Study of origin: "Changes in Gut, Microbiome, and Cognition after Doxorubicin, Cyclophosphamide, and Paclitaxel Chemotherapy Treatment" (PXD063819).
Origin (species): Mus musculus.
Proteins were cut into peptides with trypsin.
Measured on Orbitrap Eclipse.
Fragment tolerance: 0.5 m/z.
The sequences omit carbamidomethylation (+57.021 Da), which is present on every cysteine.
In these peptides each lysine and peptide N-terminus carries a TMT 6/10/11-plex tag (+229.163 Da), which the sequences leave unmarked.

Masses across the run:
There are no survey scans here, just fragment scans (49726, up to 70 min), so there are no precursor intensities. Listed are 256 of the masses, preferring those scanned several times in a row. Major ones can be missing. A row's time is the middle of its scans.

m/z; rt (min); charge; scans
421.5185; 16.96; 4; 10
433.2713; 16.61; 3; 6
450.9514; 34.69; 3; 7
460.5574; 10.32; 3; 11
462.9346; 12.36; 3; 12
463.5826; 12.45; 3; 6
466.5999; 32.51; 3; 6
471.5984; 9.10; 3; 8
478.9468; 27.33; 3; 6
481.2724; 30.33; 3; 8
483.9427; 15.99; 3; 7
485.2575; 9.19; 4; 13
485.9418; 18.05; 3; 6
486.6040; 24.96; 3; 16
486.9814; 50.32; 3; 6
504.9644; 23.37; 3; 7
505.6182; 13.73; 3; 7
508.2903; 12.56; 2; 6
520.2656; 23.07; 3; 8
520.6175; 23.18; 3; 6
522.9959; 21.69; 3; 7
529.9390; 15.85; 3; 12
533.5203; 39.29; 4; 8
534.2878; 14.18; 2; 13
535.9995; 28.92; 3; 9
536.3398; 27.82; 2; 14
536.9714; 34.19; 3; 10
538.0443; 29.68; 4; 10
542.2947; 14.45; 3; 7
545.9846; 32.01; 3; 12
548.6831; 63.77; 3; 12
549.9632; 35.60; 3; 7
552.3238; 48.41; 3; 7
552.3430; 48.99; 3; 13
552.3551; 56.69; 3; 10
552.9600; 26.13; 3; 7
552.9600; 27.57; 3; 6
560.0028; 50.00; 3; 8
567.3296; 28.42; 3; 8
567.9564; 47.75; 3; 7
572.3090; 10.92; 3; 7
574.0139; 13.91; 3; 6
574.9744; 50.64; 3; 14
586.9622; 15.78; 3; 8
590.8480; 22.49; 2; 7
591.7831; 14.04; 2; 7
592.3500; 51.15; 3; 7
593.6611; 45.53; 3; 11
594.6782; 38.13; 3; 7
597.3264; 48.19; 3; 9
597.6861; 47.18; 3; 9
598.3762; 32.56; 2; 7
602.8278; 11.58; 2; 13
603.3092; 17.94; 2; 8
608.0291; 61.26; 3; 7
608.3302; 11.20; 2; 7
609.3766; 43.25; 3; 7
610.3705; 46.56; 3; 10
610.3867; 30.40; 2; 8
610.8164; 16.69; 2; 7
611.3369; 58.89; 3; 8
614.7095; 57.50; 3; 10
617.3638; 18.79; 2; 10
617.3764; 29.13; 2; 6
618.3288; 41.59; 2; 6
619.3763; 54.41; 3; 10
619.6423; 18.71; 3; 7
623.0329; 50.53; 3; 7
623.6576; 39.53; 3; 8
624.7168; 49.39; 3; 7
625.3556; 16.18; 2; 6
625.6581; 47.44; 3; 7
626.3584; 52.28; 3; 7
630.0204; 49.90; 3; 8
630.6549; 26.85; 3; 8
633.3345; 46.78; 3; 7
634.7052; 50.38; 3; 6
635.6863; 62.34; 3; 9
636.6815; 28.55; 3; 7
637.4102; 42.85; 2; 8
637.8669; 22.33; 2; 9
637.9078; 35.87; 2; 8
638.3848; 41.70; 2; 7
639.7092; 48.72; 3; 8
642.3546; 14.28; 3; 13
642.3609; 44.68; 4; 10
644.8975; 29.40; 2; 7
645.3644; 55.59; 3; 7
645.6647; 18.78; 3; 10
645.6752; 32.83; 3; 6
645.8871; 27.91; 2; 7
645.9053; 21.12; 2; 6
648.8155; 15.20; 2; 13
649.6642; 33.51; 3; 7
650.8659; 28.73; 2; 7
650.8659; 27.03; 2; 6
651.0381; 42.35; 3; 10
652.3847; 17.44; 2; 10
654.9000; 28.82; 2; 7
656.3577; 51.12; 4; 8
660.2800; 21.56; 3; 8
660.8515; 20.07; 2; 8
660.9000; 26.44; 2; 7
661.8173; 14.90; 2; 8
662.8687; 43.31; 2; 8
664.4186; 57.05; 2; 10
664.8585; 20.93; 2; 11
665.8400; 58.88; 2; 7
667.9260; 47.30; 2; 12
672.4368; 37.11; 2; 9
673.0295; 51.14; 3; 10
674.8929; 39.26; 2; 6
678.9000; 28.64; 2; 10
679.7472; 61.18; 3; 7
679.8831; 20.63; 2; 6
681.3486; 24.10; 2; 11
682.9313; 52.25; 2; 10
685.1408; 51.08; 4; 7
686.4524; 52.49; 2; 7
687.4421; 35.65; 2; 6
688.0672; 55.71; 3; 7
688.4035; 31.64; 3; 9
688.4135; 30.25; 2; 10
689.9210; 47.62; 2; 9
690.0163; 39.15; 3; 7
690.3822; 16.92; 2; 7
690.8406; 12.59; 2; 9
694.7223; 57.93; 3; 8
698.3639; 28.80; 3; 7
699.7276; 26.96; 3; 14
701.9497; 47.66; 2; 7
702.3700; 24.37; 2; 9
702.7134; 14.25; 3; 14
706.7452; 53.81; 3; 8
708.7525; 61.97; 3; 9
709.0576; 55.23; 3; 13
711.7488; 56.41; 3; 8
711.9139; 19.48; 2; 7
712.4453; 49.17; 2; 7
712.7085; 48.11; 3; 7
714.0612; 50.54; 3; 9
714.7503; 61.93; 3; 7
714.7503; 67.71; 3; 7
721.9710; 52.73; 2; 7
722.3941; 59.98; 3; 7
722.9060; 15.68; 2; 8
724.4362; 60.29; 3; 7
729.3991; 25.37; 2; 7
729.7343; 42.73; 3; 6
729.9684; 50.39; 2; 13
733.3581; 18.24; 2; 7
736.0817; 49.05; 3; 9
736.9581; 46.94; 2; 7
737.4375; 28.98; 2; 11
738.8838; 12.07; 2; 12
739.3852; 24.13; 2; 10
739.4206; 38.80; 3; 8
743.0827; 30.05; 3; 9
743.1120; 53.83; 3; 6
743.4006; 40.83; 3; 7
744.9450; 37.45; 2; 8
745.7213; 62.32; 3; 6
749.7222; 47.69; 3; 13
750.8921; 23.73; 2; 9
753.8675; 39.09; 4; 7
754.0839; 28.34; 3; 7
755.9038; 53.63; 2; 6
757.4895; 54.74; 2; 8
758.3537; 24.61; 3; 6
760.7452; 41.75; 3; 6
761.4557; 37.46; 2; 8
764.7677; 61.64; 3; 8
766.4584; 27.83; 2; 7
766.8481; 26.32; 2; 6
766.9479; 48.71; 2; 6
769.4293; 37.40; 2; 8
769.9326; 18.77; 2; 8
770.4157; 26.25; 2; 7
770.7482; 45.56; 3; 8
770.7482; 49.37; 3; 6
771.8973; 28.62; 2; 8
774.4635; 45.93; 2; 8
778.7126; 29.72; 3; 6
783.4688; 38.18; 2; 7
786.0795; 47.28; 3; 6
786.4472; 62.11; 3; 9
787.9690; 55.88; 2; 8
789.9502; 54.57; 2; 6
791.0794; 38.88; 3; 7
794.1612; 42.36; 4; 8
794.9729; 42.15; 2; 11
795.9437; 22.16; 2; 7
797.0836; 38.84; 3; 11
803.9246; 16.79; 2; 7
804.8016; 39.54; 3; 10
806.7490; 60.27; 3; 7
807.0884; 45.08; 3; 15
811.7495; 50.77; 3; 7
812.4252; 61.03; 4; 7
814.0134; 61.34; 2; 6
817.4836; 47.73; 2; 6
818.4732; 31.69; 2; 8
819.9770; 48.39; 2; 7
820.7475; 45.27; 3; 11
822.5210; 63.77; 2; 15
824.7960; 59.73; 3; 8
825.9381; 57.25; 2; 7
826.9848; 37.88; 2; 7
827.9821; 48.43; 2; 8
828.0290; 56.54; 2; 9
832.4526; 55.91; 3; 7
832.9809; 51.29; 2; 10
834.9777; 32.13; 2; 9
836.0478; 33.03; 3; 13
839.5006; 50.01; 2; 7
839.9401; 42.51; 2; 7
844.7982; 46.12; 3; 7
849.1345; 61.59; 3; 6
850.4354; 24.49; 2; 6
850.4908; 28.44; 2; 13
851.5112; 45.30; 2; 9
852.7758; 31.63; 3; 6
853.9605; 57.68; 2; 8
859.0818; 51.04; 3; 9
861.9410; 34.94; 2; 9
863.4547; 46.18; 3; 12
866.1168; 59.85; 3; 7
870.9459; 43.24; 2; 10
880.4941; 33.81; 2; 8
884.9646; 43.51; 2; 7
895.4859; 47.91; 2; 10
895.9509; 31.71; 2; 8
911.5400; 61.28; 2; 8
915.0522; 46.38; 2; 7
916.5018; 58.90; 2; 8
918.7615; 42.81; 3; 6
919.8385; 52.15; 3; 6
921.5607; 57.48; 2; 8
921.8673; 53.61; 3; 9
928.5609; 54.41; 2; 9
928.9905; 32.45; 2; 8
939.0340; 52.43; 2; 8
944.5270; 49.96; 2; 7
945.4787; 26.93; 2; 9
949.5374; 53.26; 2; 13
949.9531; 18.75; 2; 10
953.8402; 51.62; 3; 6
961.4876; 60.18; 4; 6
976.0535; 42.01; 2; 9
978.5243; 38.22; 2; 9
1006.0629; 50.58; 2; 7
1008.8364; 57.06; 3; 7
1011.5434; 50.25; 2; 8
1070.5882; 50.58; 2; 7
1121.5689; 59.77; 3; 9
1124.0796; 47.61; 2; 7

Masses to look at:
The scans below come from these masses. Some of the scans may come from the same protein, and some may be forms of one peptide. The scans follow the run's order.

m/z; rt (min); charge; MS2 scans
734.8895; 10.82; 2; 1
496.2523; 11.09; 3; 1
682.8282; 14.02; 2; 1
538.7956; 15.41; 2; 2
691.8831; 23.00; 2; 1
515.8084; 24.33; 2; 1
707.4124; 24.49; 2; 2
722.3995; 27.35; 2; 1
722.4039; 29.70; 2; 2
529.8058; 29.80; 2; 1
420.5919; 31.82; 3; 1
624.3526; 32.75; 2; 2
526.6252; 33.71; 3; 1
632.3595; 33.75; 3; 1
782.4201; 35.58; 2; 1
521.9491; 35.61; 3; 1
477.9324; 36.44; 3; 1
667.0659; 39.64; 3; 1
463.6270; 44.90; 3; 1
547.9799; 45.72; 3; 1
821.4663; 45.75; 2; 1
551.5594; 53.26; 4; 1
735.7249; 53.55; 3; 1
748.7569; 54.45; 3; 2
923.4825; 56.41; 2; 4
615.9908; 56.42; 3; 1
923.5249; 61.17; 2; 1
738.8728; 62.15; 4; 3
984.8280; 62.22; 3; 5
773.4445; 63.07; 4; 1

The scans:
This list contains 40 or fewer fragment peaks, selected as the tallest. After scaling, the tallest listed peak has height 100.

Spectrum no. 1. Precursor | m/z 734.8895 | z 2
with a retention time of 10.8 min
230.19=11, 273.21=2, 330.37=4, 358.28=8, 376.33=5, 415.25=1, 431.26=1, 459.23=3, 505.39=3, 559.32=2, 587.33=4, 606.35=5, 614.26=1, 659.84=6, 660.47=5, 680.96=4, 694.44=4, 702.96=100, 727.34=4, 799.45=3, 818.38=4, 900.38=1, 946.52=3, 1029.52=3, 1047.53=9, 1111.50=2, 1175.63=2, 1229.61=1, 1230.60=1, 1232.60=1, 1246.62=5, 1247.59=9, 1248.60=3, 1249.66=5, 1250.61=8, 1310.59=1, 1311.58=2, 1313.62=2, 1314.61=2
Peak annotations: 376.33 (y1); 505.39 (y2); 606.35 (y3); 1111.50 (y7); 358.28 (b1); 459.23 (b2); 587.33 (b3); 946.52 (b6-18); 330.37 (a1); 431.26 (a2); 559.32 (a3)
Peptide call: QTQM(+15.99)ETEK
Estimated confidence: 90%

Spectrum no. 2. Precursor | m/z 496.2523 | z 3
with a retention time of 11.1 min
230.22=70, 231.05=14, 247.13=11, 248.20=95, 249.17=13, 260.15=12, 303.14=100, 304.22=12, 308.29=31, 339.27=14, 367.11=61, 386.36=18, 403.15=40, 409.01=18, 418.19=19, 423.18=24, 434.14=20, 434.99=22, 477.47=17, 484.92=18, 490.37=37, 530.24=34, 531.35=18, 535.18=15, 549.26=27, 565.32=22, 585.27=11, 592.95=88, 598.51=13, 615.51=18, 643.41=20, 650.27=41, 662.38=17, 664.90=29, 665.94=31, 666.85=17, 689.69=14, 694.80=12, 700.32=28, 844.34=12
Peak annotations: 434.14 (y3); 549.26 (y4); 650.27 (y5); 844.34 (y7); 423.18 (y7(2+)); 367.11 (b1); 530.24 (b2); 643.41 (b3); 700.32 (b4); 339.27 (a1); 490.37 (parent-18(3+))
Peptide call: HYLGHTDCVR
Estimated confidence: 99%

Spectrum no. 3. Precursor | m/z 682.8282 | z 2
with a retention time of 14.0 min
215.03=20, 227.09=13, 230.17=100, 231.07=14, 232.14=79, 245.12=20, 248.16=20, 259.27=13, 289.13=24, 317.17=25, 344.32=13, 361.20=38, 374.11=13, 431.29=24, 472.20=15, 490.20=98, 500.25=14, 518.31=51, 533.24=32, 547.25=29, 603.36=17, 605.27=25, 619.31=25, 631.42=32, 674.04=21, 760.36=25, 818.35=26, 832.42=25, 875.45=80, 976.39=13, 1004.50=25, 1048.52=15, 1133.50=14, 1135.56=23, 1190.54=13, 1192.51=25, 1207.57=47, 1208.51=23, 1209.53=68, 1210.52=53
Peak annotations: 232.14 (y2); 361.20 (y3); 490.20 (y4); 605.27 (y5); 1048.52 (y9); 317.17 (b1); 431.29 (b2); 518.31 (b3); 631.42 (b4); 760.36 (b5); 875.45 (b6); 1004.50 (b7); 1133.50 (b8); 1190.54 (b9); 472.20 (y4-18); 500.25 (b3-18); 289.13 (a1); 603.36 (a4); 674.04 (parent-18(2+))
Peptide call: SNSLEDEEGR
Estimated confidence: 99%

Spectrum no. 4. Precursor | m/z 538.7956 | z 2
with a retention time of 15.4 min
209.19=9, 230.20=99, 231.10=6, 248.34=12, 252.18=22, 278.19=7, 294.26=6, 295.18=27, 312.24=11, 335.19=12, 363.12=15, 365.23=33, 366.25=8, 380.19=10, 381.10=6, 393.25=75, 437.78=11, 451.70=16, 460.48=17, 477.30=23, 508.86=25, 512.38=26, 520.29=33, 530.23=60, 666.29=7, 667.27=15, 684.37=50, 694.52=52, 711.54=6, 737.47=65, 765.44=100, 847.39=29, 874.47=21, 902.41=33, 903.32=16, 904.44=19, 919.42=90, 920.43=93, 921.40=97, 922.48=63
Peak annotations: 312.24 (y2); 684.37 (y6); 393.25 (b1); 694.52 (b4); 765.44 (b5); 902.41 (b6); 294.26 (y2-18); 295.18 (y2-17); 667.27 (y6-17); 512.38 (a2); 874.47 (a6); 365.23 (a1 or y3-18); 903.32 (b6+i)
Peptide call: YFPGAHR
Estimated confidence: 98%

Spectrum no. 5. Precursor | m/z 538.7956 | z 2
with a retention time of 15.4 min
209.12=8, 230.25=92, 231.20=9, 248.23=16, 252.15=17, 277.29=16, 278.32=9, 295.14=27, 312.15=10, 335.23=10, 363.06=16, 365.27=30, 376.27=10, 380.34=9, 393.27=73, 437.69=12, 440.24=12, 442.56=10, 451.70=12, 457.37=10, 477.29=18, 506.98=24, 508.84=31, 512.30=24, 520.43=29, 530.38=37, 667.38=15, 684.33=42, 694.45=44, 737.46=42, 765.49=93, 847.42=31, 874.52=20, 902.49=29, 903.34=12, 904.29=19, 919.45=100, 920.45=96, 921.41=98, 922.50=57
The same precursor as scan 4 and at about the same time. Shared peaks include scan 4's b1, b4, b5, b6, y2 and y6.
Peak annotations: 312.15 (y2); 440.24 (y4); 684.33 (y6); 393.27 (b1); 694.45 (b4); 765.49 (b5); 902.49 (b6); 295.14 (y2-17); 667.38 (y6-17); 512.30 (a2); 874.52 (a6); 365.27 (a1 or y3-18); 903.34 (b6+i)
Peptide call: YFPGAHR
Estimated confidence: 99%

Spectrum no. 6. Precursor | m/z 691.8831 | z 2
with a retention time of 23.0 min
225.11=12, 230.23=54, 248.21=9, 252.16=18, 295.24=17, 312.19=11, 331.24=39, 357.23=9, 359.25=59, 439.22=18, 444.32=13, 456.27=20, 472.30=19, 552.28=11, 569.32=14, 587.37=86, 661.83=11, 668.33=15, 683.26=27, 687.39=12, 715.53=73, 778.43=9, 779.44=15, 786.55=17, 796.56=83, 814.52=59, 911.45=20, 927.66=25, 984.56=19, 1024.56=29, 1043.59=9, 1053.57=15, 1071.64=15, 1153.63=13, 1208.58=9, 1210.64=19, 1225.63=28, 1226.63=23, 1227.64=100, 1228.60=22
Peak annotations: 312.19 (y2); 456.27 (y4); 668.33 (y6); 796.56 (y7); 911.45 (y8); 1024.56 (y9); 359.25 (b1); 472.30 (b2); 587.37 (b3); 715.53 (b4); 814.52 (b5); 927.66 (b6); 984.56 (b7); 1071.64 (b8); 1208.58 (b9); 295.24 (y2-17); 439.22 (y4-17); 552.28 (y5-17); 778.43 (y7-18); 779.44 (y7-17); 1053.57 (b8-18); 331.24 (a1); 444.32 (a2); 687.39 (a4); 1043.59 (a8); 569.32 (y5 or b3-18)
Peptide call: EIDQVIGSHR
Estimated confidence: 99%

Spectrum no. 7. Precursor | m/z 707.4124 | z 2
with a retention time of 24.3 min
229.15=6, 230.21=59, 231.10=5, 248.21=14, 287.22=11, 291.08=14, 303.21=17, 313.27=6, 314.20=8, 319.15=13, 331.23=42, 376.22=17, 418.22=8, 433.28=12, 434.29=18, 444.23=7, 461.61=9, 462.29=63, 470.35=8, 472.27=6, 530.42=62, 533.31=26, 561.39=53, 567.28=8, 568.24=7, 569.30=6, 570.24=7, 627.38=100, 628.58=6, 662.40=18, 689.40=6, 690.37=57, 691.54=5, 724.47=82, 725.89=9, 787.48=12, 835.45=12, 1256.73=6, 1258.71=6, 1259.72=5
Peak annotations: 376.22 (y1); 433.28 (y2); 530.42 (y3); 627.38 (y4); 314.20 (y4(2+)); 724.47 (y5); 331.23 (b1); 462.29 (b2); 561.39 (b3); 690.37 (b4); 787.48 (b5); 835.45 (y6-18); 418.22 (y6-18(2+)); 444.23 (b2-18); 303.21 (a1); 434.29 (a2); 533.31 (a3); 662.40 (a4); 691.54 (b4+i)
Peptide call: TMVEPPPGK
Estimated confidence: 99%

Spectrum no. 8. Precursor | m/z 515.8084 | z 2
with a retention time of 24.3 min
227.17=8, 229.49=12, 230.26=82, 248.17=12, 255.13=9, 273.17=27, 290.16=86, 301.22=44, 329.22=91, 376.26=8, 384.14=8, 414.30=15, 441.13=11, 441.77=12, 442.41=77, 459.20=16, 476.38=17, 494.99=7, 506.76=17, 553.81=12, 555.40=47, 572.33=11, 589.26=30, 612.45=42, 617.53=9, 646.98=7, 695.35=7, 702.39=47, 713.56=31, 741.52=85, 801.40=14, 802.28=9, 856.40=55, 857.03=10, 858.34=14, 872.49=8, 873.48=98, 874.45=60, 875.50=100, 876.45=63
Peak annotations: 290.16 (y2); 589.26 (y5); 702.39 (y6); 329.22 (b1); 442.41 (b2); 555.40 (b3); 612.45 (b4); 741.52 (b5); 856.40 (b6); 273.17 (y2-17); 459.20 (y4-17); 572.33 (y5-17); 301.22 (a1); 414.30 (a2); 506.76 (parent-18(2+))
Peptide call: VILGEDR
Estimated confidence: 99%

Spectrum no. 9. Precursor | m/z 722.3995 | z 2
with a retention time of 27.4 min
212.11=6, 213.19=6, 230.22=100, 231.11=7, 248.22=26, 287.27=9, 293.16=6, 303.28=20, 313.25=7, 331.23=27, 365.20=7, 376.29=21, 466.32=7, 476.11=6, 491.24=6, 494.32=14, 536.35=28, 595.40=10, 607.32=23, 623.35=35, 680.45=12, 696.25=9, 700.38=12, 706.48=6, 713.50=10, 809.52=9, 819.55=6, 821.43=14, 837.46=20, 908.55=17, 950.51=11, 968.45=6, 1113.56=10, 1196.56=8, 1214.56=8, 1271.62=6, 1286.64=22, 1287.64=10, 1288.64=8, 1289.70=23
Peak annotations: 376.29 (y1); 536.35 (y2); 607.32 (y3); 821.43 (y5); 950.51 (y6); 1113.56 (y7); 331.23 (b1); 494.32 (b2); 623.35 (b3); 837.46 (b5); 908.55 (b6); 706.48 (b4-18); 819.55 (b5-18); 303.28 (a1); 466.32 (a2); 595.40 (a3); 809.52 (a5); 713.50 (parent-18(2+))
Peptide call: TYETLACK
Estimated confidence: 99%

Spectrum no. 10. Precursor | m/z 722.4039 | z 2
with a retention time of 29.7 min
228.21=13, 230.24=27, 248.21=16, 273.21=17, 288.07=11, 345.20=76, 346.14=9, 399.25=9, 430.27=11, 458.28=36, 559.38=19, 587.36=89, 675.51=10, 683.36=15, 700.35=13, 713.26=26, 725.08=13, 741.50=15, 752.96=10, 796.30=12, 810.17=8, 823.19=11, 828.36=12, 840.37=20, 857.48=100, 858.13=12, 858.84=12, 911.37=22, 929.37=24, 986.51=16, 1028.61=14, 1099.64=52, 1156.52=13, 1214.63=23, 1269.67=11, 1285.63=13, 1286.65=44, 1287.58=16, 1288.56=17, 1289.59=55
Peak annotations: 288.07 (y2); 857.48 (y8); 986.51 (y9); 1099.64 (y10); 345.20 (b1); 458.28 (b2); 587.36 (b3); 741.50 (b5); 828.36 (b6); 929.37 (b7); 1028.61 (b8); 1156.52 (b9); 1269.67 (b10); 399.25 (y3-17); 840.37 (y8-17); 430.27 (a2); 559.38 (a3); 713.26 (parent-18(2+))
Peptide call: DLEPGSTVQLR
Estimated confidence: 99%

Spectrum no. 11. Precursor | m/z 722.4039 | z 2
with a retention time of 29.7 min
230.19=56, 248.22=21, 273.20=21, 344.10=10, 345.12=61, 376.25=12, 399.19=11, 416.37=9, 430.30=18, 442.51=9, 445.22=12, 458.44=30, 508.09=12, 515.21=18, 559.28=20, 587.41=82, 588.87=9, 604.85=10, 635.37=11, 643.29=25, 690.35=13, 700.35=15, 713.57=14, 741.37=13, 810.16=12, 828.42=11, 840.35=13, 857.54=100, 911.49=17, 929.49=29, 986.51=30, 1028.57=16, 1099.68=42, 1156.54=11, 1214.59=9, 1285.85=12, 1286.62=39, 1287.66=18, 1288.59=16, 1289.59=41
The same precursor as scan 10 and at about the same time. Shared peaks include scan 10's b5, b6, b7, b8, b9, y8, y9 and y10.
Peak annotations: 416.37 (y3); 515.21 (y4); 857.54 (y8); 986.51 (y9); 1099.68 (y10); 345.12 (b1); 458.44 (b2); 587.41 (b3); 741.37 (b5); 828.42 (b6); 929.49 (b7); 1028.57 (b8); 1156.54 (b9); 399.19 (y3-17); 911.49 (b7-18); 430.30 (a2); 559.28 (a3); 713.57 (parent-18(2+))
Peptide call: DLEPGSTVQLR
Estimated confidence: 99%

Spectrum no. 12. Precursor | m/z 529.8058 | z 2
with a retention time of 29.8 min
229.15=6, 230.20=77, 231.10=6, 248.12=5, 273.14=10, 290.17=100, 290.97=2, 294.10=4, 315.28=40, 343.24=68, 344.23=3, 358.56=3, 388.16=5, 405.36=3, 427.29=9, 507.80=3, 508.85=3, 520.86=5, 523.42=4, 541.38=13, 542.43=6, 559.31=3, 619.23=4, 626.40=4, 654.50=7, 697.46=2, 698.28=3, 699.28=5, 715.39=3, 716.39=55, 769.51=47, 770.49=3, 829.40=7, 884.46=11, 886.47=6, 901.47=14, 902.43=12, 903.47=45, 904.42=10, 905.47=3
Peak annotations: 290.17 (y2); 619.23 (y5); 716.39 (y6); 343.24 (b1); 541.38 (b3); 654.50 (b4); 769.51 (b5); 884.46 (b6); 273.14 (y2-17); 388.16 (y3-17); 698.28 (y6-18); 699.28 (y6-17); 523.42 (b3-18); 315.28 (a1); 520.86 (parent-18(2+)); 542.43 (b3+i); 770.49 (b5+i)
Peptide call: LPTLDDR
Estimated confidence: 99%

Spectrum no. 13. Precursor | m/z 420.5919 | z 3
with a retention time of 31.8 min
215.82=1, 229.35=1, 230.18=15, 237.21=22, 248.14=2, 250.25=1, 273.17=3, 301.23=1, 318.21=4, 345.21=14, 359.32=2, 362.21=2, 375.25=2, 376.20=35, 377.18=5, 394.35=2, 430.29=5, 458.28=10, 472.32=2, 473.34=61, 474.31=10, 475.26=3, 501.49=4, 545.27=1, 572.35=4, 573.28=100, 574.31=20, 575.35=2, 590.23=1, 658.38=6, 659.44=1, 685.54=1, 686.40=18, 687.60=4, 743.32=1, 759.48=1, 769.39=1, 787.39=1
Peak annotations: 376.20 (y1); 473.34 (y2); 237.21 (y2(2+)); 345.21 (b1); 573.28 (b3); 686.40 (b4); 394.35 (b5(2+)); 430.29 (a2); 458.28 (b2 or y6(2+)); 377.18 (y1+i); 474.31 (y2+i)
Peptide call: DIDLTPK
Estimated confidence: 99%

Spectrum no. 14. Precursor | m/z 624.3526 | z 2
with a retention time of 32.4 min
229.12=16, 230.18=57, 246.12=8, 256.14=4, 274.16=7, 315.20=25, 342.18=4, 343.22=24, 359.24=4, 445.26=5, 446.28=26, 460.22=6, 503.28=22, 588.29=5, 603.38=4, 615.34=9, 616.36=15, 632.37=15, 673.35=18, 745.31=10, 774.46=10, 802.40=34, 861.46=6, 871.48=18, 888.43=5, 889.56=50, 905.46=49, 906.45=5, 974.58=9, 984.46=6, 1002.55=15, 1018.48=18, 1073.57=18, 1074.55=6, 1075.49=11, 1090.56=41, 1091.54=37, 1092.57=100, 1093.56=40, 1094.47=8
Peak annotations: 246.12 (y2); 359.24 (y3); 446.28 (y4); 632.37 (y6); 745.31 (y7); 905.46 (y8); 343.22 (b1); 503.28 (b2); 616.36 (b3); 673.35 (b4); 802.40 (b5); 889.56 (b6); 1002.55 (b7); 1073.57 (b8); 229.12 (y2-17); 342.18 (y3-17); 888.43 (y8-17); 871.48 (b6-18); 984.46 (b7-18); 315.20 (a1); 588.29 (a3); 774.46 (a5); 861.46 (a6); 974.58 (a7); 906.45 (y8+i); 1074.55 (b8+i)
Peptide call: ICLGESIAR
Estimated confidence: 99%

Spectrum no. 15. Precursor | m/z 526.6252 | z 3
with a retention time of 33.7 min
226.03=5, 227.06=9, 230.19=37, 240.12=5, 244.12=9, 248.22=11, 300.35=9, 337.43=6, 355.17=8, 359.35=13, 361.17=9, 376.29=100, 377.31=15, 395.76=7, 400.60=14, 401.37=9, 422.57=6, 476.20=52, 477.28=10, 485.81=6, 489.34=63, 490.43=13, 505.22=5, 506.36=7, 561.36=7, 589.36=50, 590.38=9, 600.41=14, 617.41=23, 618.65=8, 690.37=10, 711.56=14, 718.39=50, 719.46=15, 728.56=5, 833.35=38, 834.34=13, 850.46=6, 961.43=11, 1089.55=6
Peak annotations: 376.29 (y1); 489.34 (y2); 617.41 (y3); 361.17 (b1); 476.20 (b2); 589.36 (b3); 718.39 (b4); 833.35 (b5); 961.43 (b6); 1089.55 (b7); 561.36 (a3); 690.37 (a4); 600.41 (y3-17 or y8-18(2+)); 377.31 (y1+i); 477.28 (b2+i); 490.43 (y2+i); 590.38 (b3+i); 719.46 (b4+i); 834.34 (b5+i)
Peptide call: MDLEDQQIK
Estimated confidence: 99%

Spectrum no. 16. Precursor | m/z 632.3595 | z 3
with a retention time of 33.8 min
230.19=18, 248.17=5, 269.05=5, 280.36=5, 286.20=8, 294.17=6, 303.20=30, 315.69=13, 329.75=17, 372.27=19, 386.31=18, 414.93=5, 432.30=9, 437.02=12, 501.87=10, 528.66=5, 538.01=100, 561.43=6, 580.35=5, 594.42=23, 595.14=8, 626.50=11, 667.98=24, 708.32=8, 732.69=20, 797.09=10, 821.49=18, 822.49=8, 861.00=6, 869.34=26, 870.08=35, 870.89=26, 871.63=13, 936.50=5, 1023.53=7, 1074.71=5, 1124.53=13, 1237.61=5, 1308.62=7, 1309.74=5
Peak annotations: 303.20 (y2); 432.30 (y3); 561.43 (y4); 708.32 (y5); 821.49 (y6); 936.50 (y7); 1023.53 (y8); 1124.53 (y9); 1237.61 (y10); 1308.62 (y11); 294.17 (b1(2+)); 329.75 (b2(2+)); 386.31 (b3(2+)); 437.02 (b4(2+)); 1074.71 (b6); 538.01 (b6(2+)); 594.42 (b7(2+)); 667.98 (b8(2+)); 732.69 (b9(2+)); 797.09 (b10(2+)); 861.00 (b11(2+)); 286.20 (y2-17); 626.50 (parent-18(3+)); 822.49 (y6+i); 1309.74 (y11+i)
Peptide call: KALTSDIFEEQR
Estimated confidence: 99%

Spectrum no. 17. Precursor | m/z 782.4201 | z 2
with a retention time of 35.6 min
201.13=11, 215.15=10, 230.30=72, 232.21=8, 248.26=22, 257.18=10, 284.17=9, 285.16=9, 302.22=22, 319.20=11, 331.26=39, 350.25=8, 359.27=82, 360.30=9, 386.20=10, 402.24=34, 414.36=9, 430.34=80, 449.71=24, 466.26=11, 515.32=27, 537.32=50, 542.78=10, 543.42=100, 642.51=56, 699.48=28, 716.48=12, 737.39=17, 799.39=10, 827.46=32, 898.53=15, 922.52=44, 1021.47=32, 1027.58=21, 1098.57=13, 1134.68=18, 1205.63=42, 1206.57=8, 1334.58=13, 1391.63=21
Peak annotations: 232.21 (y2); 319.20 (y3); 466.26 (y4); 537.32 (y5); 737.39 (y7); 922.52 (y9); 1021.47 (y10); 1134.68 (y11); 1205.63 (y12); 359.27 (b1); 430.34 (b2); 543.42 (b3); 642.51 (b4); 699.48 (b5); 827.46 (b6); 898.53 (b7); 1027.58 (b8); 1098.57 (b9); 215.15 (y2-17); 302.22 (y3-17); 331.26 (a1); 402.24 (a2); 515.32 (a3); 360.30 (b1+i); 1206.57 (y12+i)
Peptide call: EALVGQAEAFSGR
Estimated confidence: 99%

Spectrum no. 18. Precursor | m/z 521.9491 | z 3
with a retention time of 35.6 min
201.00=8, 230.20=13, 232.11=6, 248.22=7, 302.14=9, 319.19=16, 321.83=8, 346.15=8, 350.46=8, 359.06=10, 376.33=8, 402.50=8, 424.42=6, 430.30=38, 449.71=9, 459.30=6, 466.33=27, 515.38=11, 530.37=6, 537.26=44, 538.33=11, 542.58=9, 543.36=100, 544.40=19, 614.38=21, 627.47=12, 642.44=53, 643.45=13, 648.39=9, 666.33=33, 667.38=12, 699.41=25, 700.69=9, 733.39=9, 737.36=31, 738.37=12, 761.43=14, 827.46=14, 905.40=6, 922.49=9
The same neutral mass as scan 17, at another charge and at about the same time. Shared peaks include scan 17's b5, b6, y2, y3, y4, y5, y7 and y9.
Peak annotations: 232.11 (y2); 319.19 (y3); 466.33 (y4); 537.26 (y5); 666.33 (y6); 737.36 (y7); 922.49 (y9); 430.30 (b2); 543.36 (b3); 642.44 (b4); 321.83 (b4(2+)); 699.41 (b5); 827.46 (b6); 449.71 (b7(2+)); 302.14 (y3-17); 424.42 (y8-18(2+)); 905.40 (y9-17); 515.38 (a3); 614.38 (a4 or b10-18(2+)); 538.33 (y5+i); 544.40 (b3+i); 643.45 (b4+i); 667.38 (y6+i); 738.37 (y7+i)
Peptide call: EALVGQAEAFSGR
Estimated confidence: 99%

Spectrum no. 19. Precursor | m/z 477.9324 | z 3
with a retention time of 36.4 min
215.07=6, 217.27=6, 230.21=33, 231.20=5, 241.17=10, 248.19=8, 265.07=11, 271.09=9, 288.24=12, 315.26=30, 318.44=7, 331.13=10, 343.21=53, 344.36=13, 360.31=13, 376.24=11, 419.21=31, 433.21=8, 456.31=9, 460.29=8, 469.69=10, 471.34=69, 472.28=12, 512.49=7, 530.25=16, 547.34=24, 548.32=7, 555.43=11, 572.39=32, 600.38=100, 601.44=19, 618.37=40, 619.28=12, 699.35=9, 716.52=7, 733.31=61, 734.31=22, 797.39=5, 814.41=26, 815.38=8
Peak annotations: 288.24 (y2); 419.21 (y3); 547.34 (y4); 618.37 (y5); 733.31 (y6); 343.21 (b1); 471.34 (b2); 600.38 (b3); 699.35 (b4); 530.25 (y4-17); 797.39 (b5-17); 315.26 (a1); 572.39 (a3); 814.41 (b5 or y7-18); 472.28 (b2+i); 548.32 (y4+i); 601.44 (b3+i); 619.28 (y5+i); 734.31 (y6+i)
Peptide call: IQEVDAQMLR
Estimated confidence: 99%

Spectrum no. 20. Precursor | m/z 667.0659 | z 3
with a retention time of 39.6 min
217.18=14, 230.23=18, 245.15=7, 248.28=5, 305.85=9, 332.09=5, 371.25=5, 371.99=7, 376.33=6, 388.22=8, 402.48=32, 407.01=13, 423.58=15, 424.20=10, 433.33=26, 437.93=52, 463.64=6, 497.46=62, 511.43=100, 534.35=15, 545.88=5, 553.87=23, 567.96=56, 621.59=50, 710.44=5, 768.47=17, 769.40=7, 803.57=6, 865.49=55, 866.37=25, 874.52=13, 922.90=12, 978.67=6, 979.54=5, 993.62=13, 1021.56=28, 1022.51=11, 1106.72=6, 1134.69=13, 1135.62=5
Peak annotations: 376.33 (y1); 433.33 (y2); 217.18 (y2(2+)); 534.35 (y3); 621.59 (y4); 768.47 (y5); 865.49 (y6); 978.67 (y7); 803.57 (b3); 402.48 (b3(2+)); 874.52 (b4); 437.93 (b4(2+)); 1021.56 (b5); 511.43 (b5(2+)); 1134.69 (b6); 567.96 (b6(2+)); 424.20 (y6-18(2+)); 993.62 (a5); 769.40 (y5+i); 866.37 (y6+i); 1022.51 (b5+i); 1135.62 (b6+i)
Peptide call: KSEAFLPFSTGK
Estimated confidence: 99%

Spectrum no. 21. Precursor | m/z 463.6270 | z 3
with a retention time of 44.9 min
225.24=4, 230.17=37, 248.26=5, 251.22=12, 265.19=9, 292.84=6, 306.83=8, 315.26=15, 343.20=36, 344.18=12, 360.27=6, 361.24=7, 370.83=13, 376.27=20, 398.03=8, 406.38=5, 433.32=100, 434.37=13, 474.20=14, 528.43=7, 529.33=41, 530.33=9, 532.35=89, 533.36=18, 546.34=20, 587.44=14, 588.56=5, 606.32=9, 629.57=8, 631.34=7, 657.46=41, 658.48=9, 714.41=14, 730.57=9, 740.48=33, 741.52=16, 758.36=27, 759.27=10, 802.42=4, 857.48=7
Peak annotations: 376.27 (y1); 433.32 (y2); 532.35 (y3); 631.34 (y4); 343.20 (b1); 529.33 (b2); 265.19 (b2(2+)); 657.46 (b3); 758.36 (b4); 857.48 (b5); 370.83 (b4-18(2+)); 315.26 (a1); 434.37 (y2+i); 530.33 (b2+i); 533.36 (y3+i); 658.48 (b3+i); 759.27 (b4+i)
Peptide call: LWQTVVGK
Estimated confidence: 99%

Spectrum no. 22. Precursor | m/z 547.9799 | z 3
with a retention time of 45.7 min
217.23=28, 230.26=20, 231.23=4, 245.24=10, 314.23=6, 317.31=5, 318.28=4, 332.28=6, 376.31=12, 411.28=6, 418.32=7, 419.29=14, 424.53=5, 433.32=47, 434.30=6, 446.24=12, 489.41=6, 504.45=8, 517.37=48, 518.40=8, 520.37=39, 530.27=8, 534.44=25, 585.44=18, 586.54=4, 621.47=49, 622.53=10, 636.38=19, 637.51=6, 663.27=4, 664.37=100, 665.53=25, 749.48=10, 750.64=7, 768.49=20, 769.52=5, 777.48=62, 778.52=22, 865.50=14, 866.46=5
Compared with scan 20, this peptide measures about 357.26 Da lighter. Recurring here: that scan's y1, y2, y2(2+), y3, y4, y5 and y6. Moved by the same mass: that scan's b3 to 446.24 (b2 here), b4 to 517.37 (b3 here), b5 to 664.37 (b4 here), b6 to 777.48 (b5 here).
Peak annotations: 376.31 (y1); 433.32 (y2); 217.23 (y2(2+)); 534.44 (y3); 621.47 (y4); 768.49 (y5); 865.50 (y6); 663.27 (y10(2+)); 317.31 (b1); 446.24 (b2); 517.37 (b3); 664.37 (b4); 777.48 (b5); 418.32 (a2); 489.41 (a3); 636.38 (a4); 434.30 (y2+i); 518.40 (b3+i); 622.53 (y4+i); 665.53 (b4+i); 769.52 (y5+i); 778.52 (b5+i); 866.46 (y6+i)
Peptide call: SEAFLPFSTGK
Estimated confidence: 99%

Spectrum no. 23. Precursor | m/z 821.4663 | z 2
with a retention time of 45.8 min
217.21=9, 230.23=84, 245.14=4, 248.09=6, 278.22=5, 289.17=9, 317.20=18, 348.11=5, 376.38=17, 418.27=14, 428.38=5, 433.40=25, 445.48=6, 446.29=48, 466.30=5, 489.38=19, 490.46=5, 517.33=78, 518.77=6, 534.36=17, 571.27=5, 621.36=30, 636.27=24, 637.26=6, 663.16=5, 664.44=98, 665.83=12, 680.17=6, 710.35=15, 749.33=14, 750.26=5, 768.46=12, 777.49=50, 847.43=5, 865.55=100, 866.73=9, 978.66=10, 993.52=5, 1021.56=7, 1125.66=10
The same neutral mass as scan 22, at another charge and at about the same time. Shared peaks include that scan's b3, b4, b5, y1, y3, y4, y5 and y6.
Peak annotations: 376.38 (y1); 534.36 (y3); 621.36 (y4); 768.46 (y5); 865.55 (y6); 978.66 (y7); 1125.66 (y8); 317.20 (b1); 446.29 (b2); 517.33 (b3); 664.44 (b4); 777.49 (b5); 1021.56 (b7); 847.43 (y6-18); 428.38 (b2-18); 289.17 (a1); 418.27 (a2); 489.38 (a3); 636.27 (a4); 993.52 (a7); 433.40 (y2 or y6(2+)); 866.73 (y6+i)
Peptide call: SEAFLPFSTGK
Estimated confidence: 99%

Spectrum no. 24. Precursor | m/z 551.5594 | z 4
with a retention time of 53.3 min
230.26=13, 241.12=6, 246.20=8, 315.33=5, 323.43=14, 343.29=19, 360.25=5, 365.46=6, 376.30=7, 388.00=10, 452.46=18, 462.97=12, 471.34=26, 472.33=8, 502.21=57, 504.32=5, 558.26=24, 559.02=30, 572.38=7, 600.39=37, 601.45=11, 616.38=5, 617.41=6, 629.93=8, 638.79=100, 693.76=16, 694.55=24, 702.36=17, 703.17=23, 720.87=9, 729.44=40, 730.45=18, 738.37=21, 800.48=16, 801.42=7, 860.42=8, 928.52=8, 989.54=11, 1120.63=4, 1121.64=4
Peak annotations: 376.30 (y1); 323.43 (y3(2+)); 388.00 (y4(2+)); 452.46 (y5(2+)); 502.21 (y6(2+)); 558.26 (y7(2+)); 638.79 (y8(2+)); 702.36 (y9(2+)); 738.37 (y10(2+)); 343.29 (b1); 471.34 (b2); 600.39 (b3); 729.44 (b4); 800.48 (b5); 928.52 (b6); 315.33 (a1); 572.38 (a3); 462.97 (y9-18(3+) or y9-17(3+)); 472.33 (b2+i); 730.45 (b4+i); 801.42 (b5+i)
Peptide call: IQEEAQCLVEELRK
Estimated confidence: 99%

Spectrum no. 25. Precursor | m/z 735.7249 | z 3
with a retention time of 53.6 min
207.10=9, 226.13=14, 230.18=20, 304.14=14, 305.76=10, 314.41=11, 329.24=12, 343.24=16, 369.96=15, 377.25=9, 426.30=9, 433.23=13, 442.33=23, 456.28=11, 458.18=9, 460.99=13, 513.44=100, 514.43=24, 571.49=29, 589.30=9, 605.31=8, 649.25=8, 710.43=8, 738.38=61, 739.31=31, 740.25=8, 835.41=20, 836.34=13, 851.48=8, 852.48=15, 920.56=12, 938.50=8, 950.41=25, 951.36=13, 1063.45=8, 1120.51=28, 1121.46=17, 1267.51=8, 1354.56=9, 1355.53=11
Peak annotations: 304.14 (y2); 433.23 (y3); 649.25 (y5); 835.41 (y7); 950.41 (y8); 1063.45 (y9); 1120.51 (y10); 1267.51 (y11); 1354.56 (y12); 329.24 (b1); 442.33 (b2); 513.44 (b3); 305.76 (b4(2+)); 738.38 (b5); 369.96 (b5(2+)); 851.48 (b6); 426.30 (b6(2+)); 938.50 (b7); 920.56 (b7-18); 710.43 (a5); 514.43 (b3+i); 739.31 (b5+i); 836.34 (y7+i); 951.36 (y8+i); 1121.46 (y10+i)
Peptide call: VLAPQISFGLDVSSEEER
Estimated confidence: 99%

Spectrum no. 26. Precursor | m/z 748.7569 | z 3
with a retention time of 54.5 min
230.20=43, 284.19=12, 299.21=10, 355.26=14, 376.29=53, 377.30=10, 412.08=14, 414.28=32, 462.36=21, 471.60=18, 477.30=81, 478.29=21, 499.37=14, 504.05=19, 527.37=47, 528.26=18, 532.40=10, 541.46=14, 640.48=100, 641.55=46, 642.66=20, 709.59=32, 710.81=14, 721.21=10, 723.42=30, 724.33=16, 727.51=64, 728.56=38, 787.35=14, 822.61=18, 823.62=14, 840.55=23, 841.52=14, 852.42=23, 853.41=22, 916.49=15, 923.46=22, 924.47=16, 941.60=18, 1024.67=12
Peak annotations: 376.29 (y1); 477.30 (y2); 787.35 (y4); 916.49 (y5); 414.28 (b2); 527.37 (b3); 727.51 (b5); 840.55 (b6); 941.60 (b7); 822.61 (b6-18); 1024.67 (b8-18); 541.46 (b9-18(2+)); 499.37 (a3); 640.48 (b4 or y3); 377.30 (y1+i); 478.29 (y2+i); 528.26 (b3+i); 728.56 (b5+i); 841.52 (b6+i)
Peptide call: LALLSLTTGGTAEM(+15.99)YTK
Estimated confidence: 99%

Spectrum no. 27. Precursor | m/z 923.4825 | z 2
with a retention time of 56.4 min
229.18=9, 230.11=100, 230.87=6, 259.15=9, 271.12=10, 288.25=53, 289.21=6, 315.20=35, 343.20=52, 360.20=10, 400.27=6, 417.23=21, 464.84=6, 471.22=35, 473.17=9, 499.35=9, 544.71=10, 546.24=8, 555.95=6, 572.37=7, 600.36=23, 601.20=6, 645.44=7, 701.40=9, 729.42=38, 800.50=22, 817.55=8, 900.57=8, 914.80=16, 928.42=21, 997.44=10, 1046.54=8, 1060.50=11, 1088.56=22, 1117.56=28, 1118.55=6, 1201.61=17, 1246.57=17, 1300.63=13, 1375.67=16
Compared with scan 24, this peptide measures about 357.26 Da lighter. Recurring here: scan 24's b1, b2, b3, b4, b5 and b6.
Peak annotations: 288.25 (y2); 417.23 (y3); 546.24 (y4); 645.44 (y5); 1046.54 (y8); 1117.56 (y9); 1246.57 (y10); 1375.67 (y11); 343.20 (b1); 471.22 (b2); 600.36 (b3); 729.42 (b4); 800.50 (b5); 928.42 (b6); 1088.56 (b7); 1201.61 (b8); 1300.63 (b9); 271.12 (y2-17); 400.27 (y3-17); 315.20 (a1); 572.37 (a3); 701.40 (a4); 1060.50 (a7); 914.80 (parent-18(2+)); 601.20 (b3+i); 1118.55 (y9+i)
Peptide call: IQEEAQCLVEELR
Estimated confidence: 99%

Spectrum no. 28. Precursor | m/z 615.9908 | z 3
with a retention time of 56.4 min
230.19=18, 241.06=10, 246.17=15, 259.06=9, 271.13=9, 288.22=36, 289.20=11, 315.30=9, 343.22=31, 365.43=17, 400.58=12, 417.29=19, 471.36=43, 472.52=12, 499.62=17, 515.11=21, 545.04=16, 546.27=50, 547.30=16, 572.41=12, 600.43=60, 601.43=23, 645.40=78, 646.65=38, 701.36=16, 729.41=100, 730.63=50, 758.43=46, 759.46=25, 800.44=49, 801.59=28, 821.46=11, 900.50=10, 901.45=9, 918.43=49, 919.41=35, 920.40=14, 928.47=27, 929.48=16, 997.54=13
Same neutral mass as scan 27, at another charge and at about the same time. Shared peaks include scan 27's b3, b4, b5, b6, y2, y3, y4 and y5.
Peak annotations: 288.22 (y2); 417.29 (y3); 546.27 (y4); 645.40 (y5); 758.43 (y6); 918.43 (y7); 343.22 (b1); 471.36 (b2); 600.43 (b3); 729.41 (b4); 800.44 (b5); 928.47 (b6); 545.04 (b7(2+)); 271.13 (y2-17); 315.30 (a1); 572.41 (a3); 900.50 (y7-18 or a6); 472.52 (b2+i); 547.30 (y4+i); 759.46 (y6+i); 801.59 (b5+i); 919.41 (y7+i); 929.48 (b6+i)
Peptide call: IQEEAQCLVEELR
Estimated confidence: 99%

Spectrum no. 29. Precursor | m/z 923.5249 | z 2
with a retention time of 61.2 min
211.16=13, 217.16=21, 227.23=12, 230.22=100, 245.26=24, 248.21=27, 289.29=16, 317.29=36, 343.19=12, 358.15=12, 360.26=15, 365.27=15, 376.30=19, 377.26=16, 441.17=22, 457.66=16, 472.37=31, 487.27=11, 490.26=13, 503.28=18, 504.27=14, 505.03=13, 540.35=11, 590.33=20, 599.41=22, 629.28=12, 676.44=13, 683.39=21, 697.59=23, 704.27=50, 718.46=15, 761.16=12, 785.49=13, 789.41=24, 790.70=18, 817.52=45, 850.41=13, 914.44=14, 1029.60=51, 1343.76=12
Peak annotations: 472.37 (y4); 785.49 (y7); 1029.60 (y9); 1343.76 (y12); 317.29 (b1); 503.28 (b2); 590.33 (b3); 704.27 (b4); 817.52 (b5); 245.26 (y2-17); 358.15 (y3-17); 289.29 (a1); 676.44 (a4); 789.41 (a5)
Peptide call: SWSNIPFITVPLSR
Estimated confidence: 99%

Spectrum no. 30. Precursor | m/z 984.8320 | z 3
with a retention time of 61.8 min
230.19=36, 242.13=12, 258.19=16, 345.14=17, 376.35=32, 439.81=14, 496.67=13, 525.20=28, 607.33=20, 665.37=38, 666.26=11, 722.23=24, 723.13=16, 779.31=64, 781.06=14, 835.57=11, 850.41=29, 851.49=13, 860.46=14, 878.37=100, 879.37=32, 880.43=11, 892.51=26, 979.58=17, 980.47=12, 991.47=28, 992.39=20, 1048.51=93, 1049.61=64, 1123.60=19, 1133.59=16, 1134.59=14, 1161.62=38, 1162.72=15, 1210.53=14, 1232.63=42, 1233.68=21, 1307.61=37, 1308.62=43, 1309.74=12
Peak annotations: 376.35 (y1); 665.37 (y3); 835.57 (y5); 892.51 (y6); 979.58 (y7); 1123.60 (y9); 1210.53 (y10); 1307.61 (y11); 345.14 (b1); 607.33 (b3); 722.23 (b4); 779.31 (b5); 878.37 (b6); 439.81 (b6(2+)); 991.47 (b7); 1048.51 (b8); 1161.62 (b9); 1232.63 (b10); 850.41 (a6); 1133.59 (a9); 666.26 (y3+i); 879.37 (b6+i); 980.47 (y7+i); 992.39 (b7+i); 1049.61 (b8+i); 1162.72 (b9+i); 1233.68 (b10+i)
Peptide call: DFDDGVLGLAWVGAPSGSSGGICEK
Estimated confidence: 99%

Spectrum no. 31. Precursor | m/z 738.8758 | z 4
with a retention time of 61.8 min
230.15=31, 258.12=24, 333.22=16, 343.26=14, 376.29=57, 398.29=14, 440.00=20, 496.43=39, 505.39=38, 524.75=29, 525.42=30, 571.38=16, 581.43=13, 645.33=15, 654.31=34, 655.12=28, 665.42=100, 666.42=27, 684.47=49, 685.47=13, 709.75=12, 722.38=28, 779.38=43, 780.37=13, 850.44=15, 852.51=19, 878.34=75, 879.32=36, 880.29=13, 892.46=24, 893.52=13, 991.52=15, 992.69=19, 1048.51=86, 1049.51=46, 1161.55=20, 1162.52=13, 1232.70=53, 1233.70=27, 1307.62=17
The same neutral mass as scan 30, at another charge and at about the same time. The peaks in common include that scan's b7, b8, b9, b10, y1, y3, y6 and y11.
Peak annotations: 376.29 (y1); 505.39 (y2); 665.42 (y3); 333.22 (y3(2+)); 892.46 (y6); 1307.62 (y11); 654.31 (y11(2+)); 722.38 (b4); 779.38 (b5); 878.34 (b6); 991.52 (b7); 496.43 (b7(2+)); 1048.51 (b8); 1161.55 (b9); 581.43 (b9(2+)); 1232.70 (b10); 850.44 (a6); 524.75 (b8(2+) or y8-18(2+)); 666.42 (y3+i); 780.37 (b5+i); 879.32 (b6+i); 893.52 (y6+i); 1049.51 (b8+i); 1162.52 (b9+i); 1233.70 (b10+i)
Peptide call: DFDDGVLGLAWVGAPSGSSGGICEK
Estimated confidence: 99%

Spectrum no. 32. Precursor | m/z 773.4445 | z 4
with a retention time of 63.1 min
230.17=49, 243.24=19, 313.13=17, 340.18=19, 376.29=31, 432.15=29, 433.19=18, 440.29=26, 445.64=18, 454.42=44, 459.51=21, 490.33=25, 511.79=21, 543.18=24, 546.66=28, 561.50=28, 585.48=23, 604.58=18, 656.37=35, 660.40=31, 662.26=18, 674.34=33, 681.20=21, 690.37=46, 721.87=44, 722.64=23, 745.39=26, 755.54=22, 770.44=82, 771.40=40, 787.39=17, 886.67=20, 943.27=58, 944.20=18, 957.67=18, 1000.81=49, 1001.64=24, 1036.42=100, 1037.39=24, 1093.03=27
Peak annotations: 376.29 (y1); 490.33 (y2); 674.34 (y4); 787.39 (y5); 721.87 (y10(2+)); 886.67 (y13(2+)); 943.27 (y14(2+)); 1000.81 (y15(2+)); 1036.42 (y16(2+)); 1093.03 (y17(2+)); 656.37 (b4); 770.44 (b5); 454.42 (b6(2+)); 660.40 (b10(2+)); 543.18 (b3 or y3-18); 771.40 (b5+i)
Peptide call: AEIINHLADLLTDQREEILLANK
Estimated confidence: 99%

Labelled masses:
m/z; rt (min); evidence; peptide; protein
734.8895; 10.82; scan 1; QTQM(+15.99)ETEK; Pitrm1
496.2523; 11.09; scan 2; HYLGHTDCVR; Eml4
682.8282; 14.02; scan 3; SNSLEDEEGR; Trappc8
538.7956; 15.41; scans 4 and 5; YFPGAHR; Cyp2b10 (or a close relative)
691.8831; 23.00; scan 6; EIDQVIGSHR; Cyp2b10 (or a close relative)
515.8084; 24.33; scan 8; VILGEDR; Supt5h
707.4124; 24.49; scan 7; TMVEPPPGK; Eml4
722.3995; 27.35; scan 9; TYETLACK; A1bg
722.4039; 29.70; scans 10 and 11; DLEPGSTVQLR; A1bg
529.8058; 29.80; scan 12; LPTLDDR; Cyp2b10 (or a close relative)
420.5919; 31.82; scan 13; DIDLTPK; Cyp2b10 (or a close relative)
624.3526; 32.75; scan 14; ICLGESIAR; Cyp2b10 (or a close relative)
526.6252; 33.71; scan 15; MDLEDQQIK; Supt5h
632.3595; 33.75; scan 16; KALTSDIFEEQR; Nqo2
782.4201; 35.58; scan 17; EALVGQAEAFSGR; Cyp2b10
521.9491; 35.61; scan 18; EALVGQAEAFSGR; Cyp2b10
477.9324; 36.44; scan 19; IQEVDAQMLR; Uqcrc1
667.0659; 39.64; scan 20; KSEAFLPFSTGK; a variant or close relative of Cyp2b10
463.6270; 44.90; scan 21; LWQTVVGK; Strap
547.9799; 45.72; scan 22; SEAFLPFSTGK; a variant or close relative of Cyp2b10
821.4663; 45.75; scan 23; SEAFLPFSTGK; a variant or close relative of Cyp2b10
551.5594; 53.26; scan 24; IQEEAQCLVEELRK; Cyp2b10
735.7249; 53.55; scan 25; VLAPQISFGLDVSSEEER; Nqo2
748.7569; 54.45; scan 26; LALLSLTTGGTAEM(+15.99)YTK; Nqo2
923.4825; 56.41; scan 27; IQEEAQCLVEELR; Cyp2b10
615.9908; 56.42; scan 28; IQEEAQCLVEELR; Cyp2b10
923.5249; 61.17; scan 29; SWSNIPFITVPLSR; Aldh18a1
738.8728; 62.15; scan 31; DFDDGVLGLAWVGAPSGSSGGICEK; Adam10
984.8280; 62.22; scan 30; DFDDGVLGLAWVGAPSGSSGGICEK; Adam10
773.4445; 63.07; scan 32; AEIINHLADLLTDQREEILLANK; Aldh18a1

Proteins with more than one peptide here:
- Scans 2 and 7: 2 peptides of Echinoderm microtubule-associated protein-like 4 (Eml4, Q3UMY5). These scans cover residues 315-324 and 496-504 of its 988 residues.
- Scans 4, 5, 6, 12, 13, 14, 17, 18, 20, 22, 23, 24, 27 and 28: 10 peptides of Cytochrome P450 2B10 (Cyp2b10, P12791) or of its close relatives.
- Scans 8 and 15: 2 peptides of Transcription elongation factor SPT5 (Supt5h, O55201). These scans cover residues 1037-1043 and 1061-1069 of its 1082 residues.
- Scans 9, 10 and 11: 2 peptides of Alpha-1B-glycoprotein (A1bg, Q19LI2). These scans cover residues 239-246 and 332-342 of its 512 residues.
- Scans 16, 25 and 26: 3 peptides of Ribosyldihydronicotinamide dehydrogenase [quinone] (Nqo2, Q9JI75). These scans cover residues 79-90, 142-158 and 184-201 of its 231 residues.
- Scans 29 and 32: 2 peptides of Delta-1-pyrroline-5-carboxylate synthase (Aldh18a1, Q9Z110). These scans cover residues 42-55 and 386-408 of its 795 residues.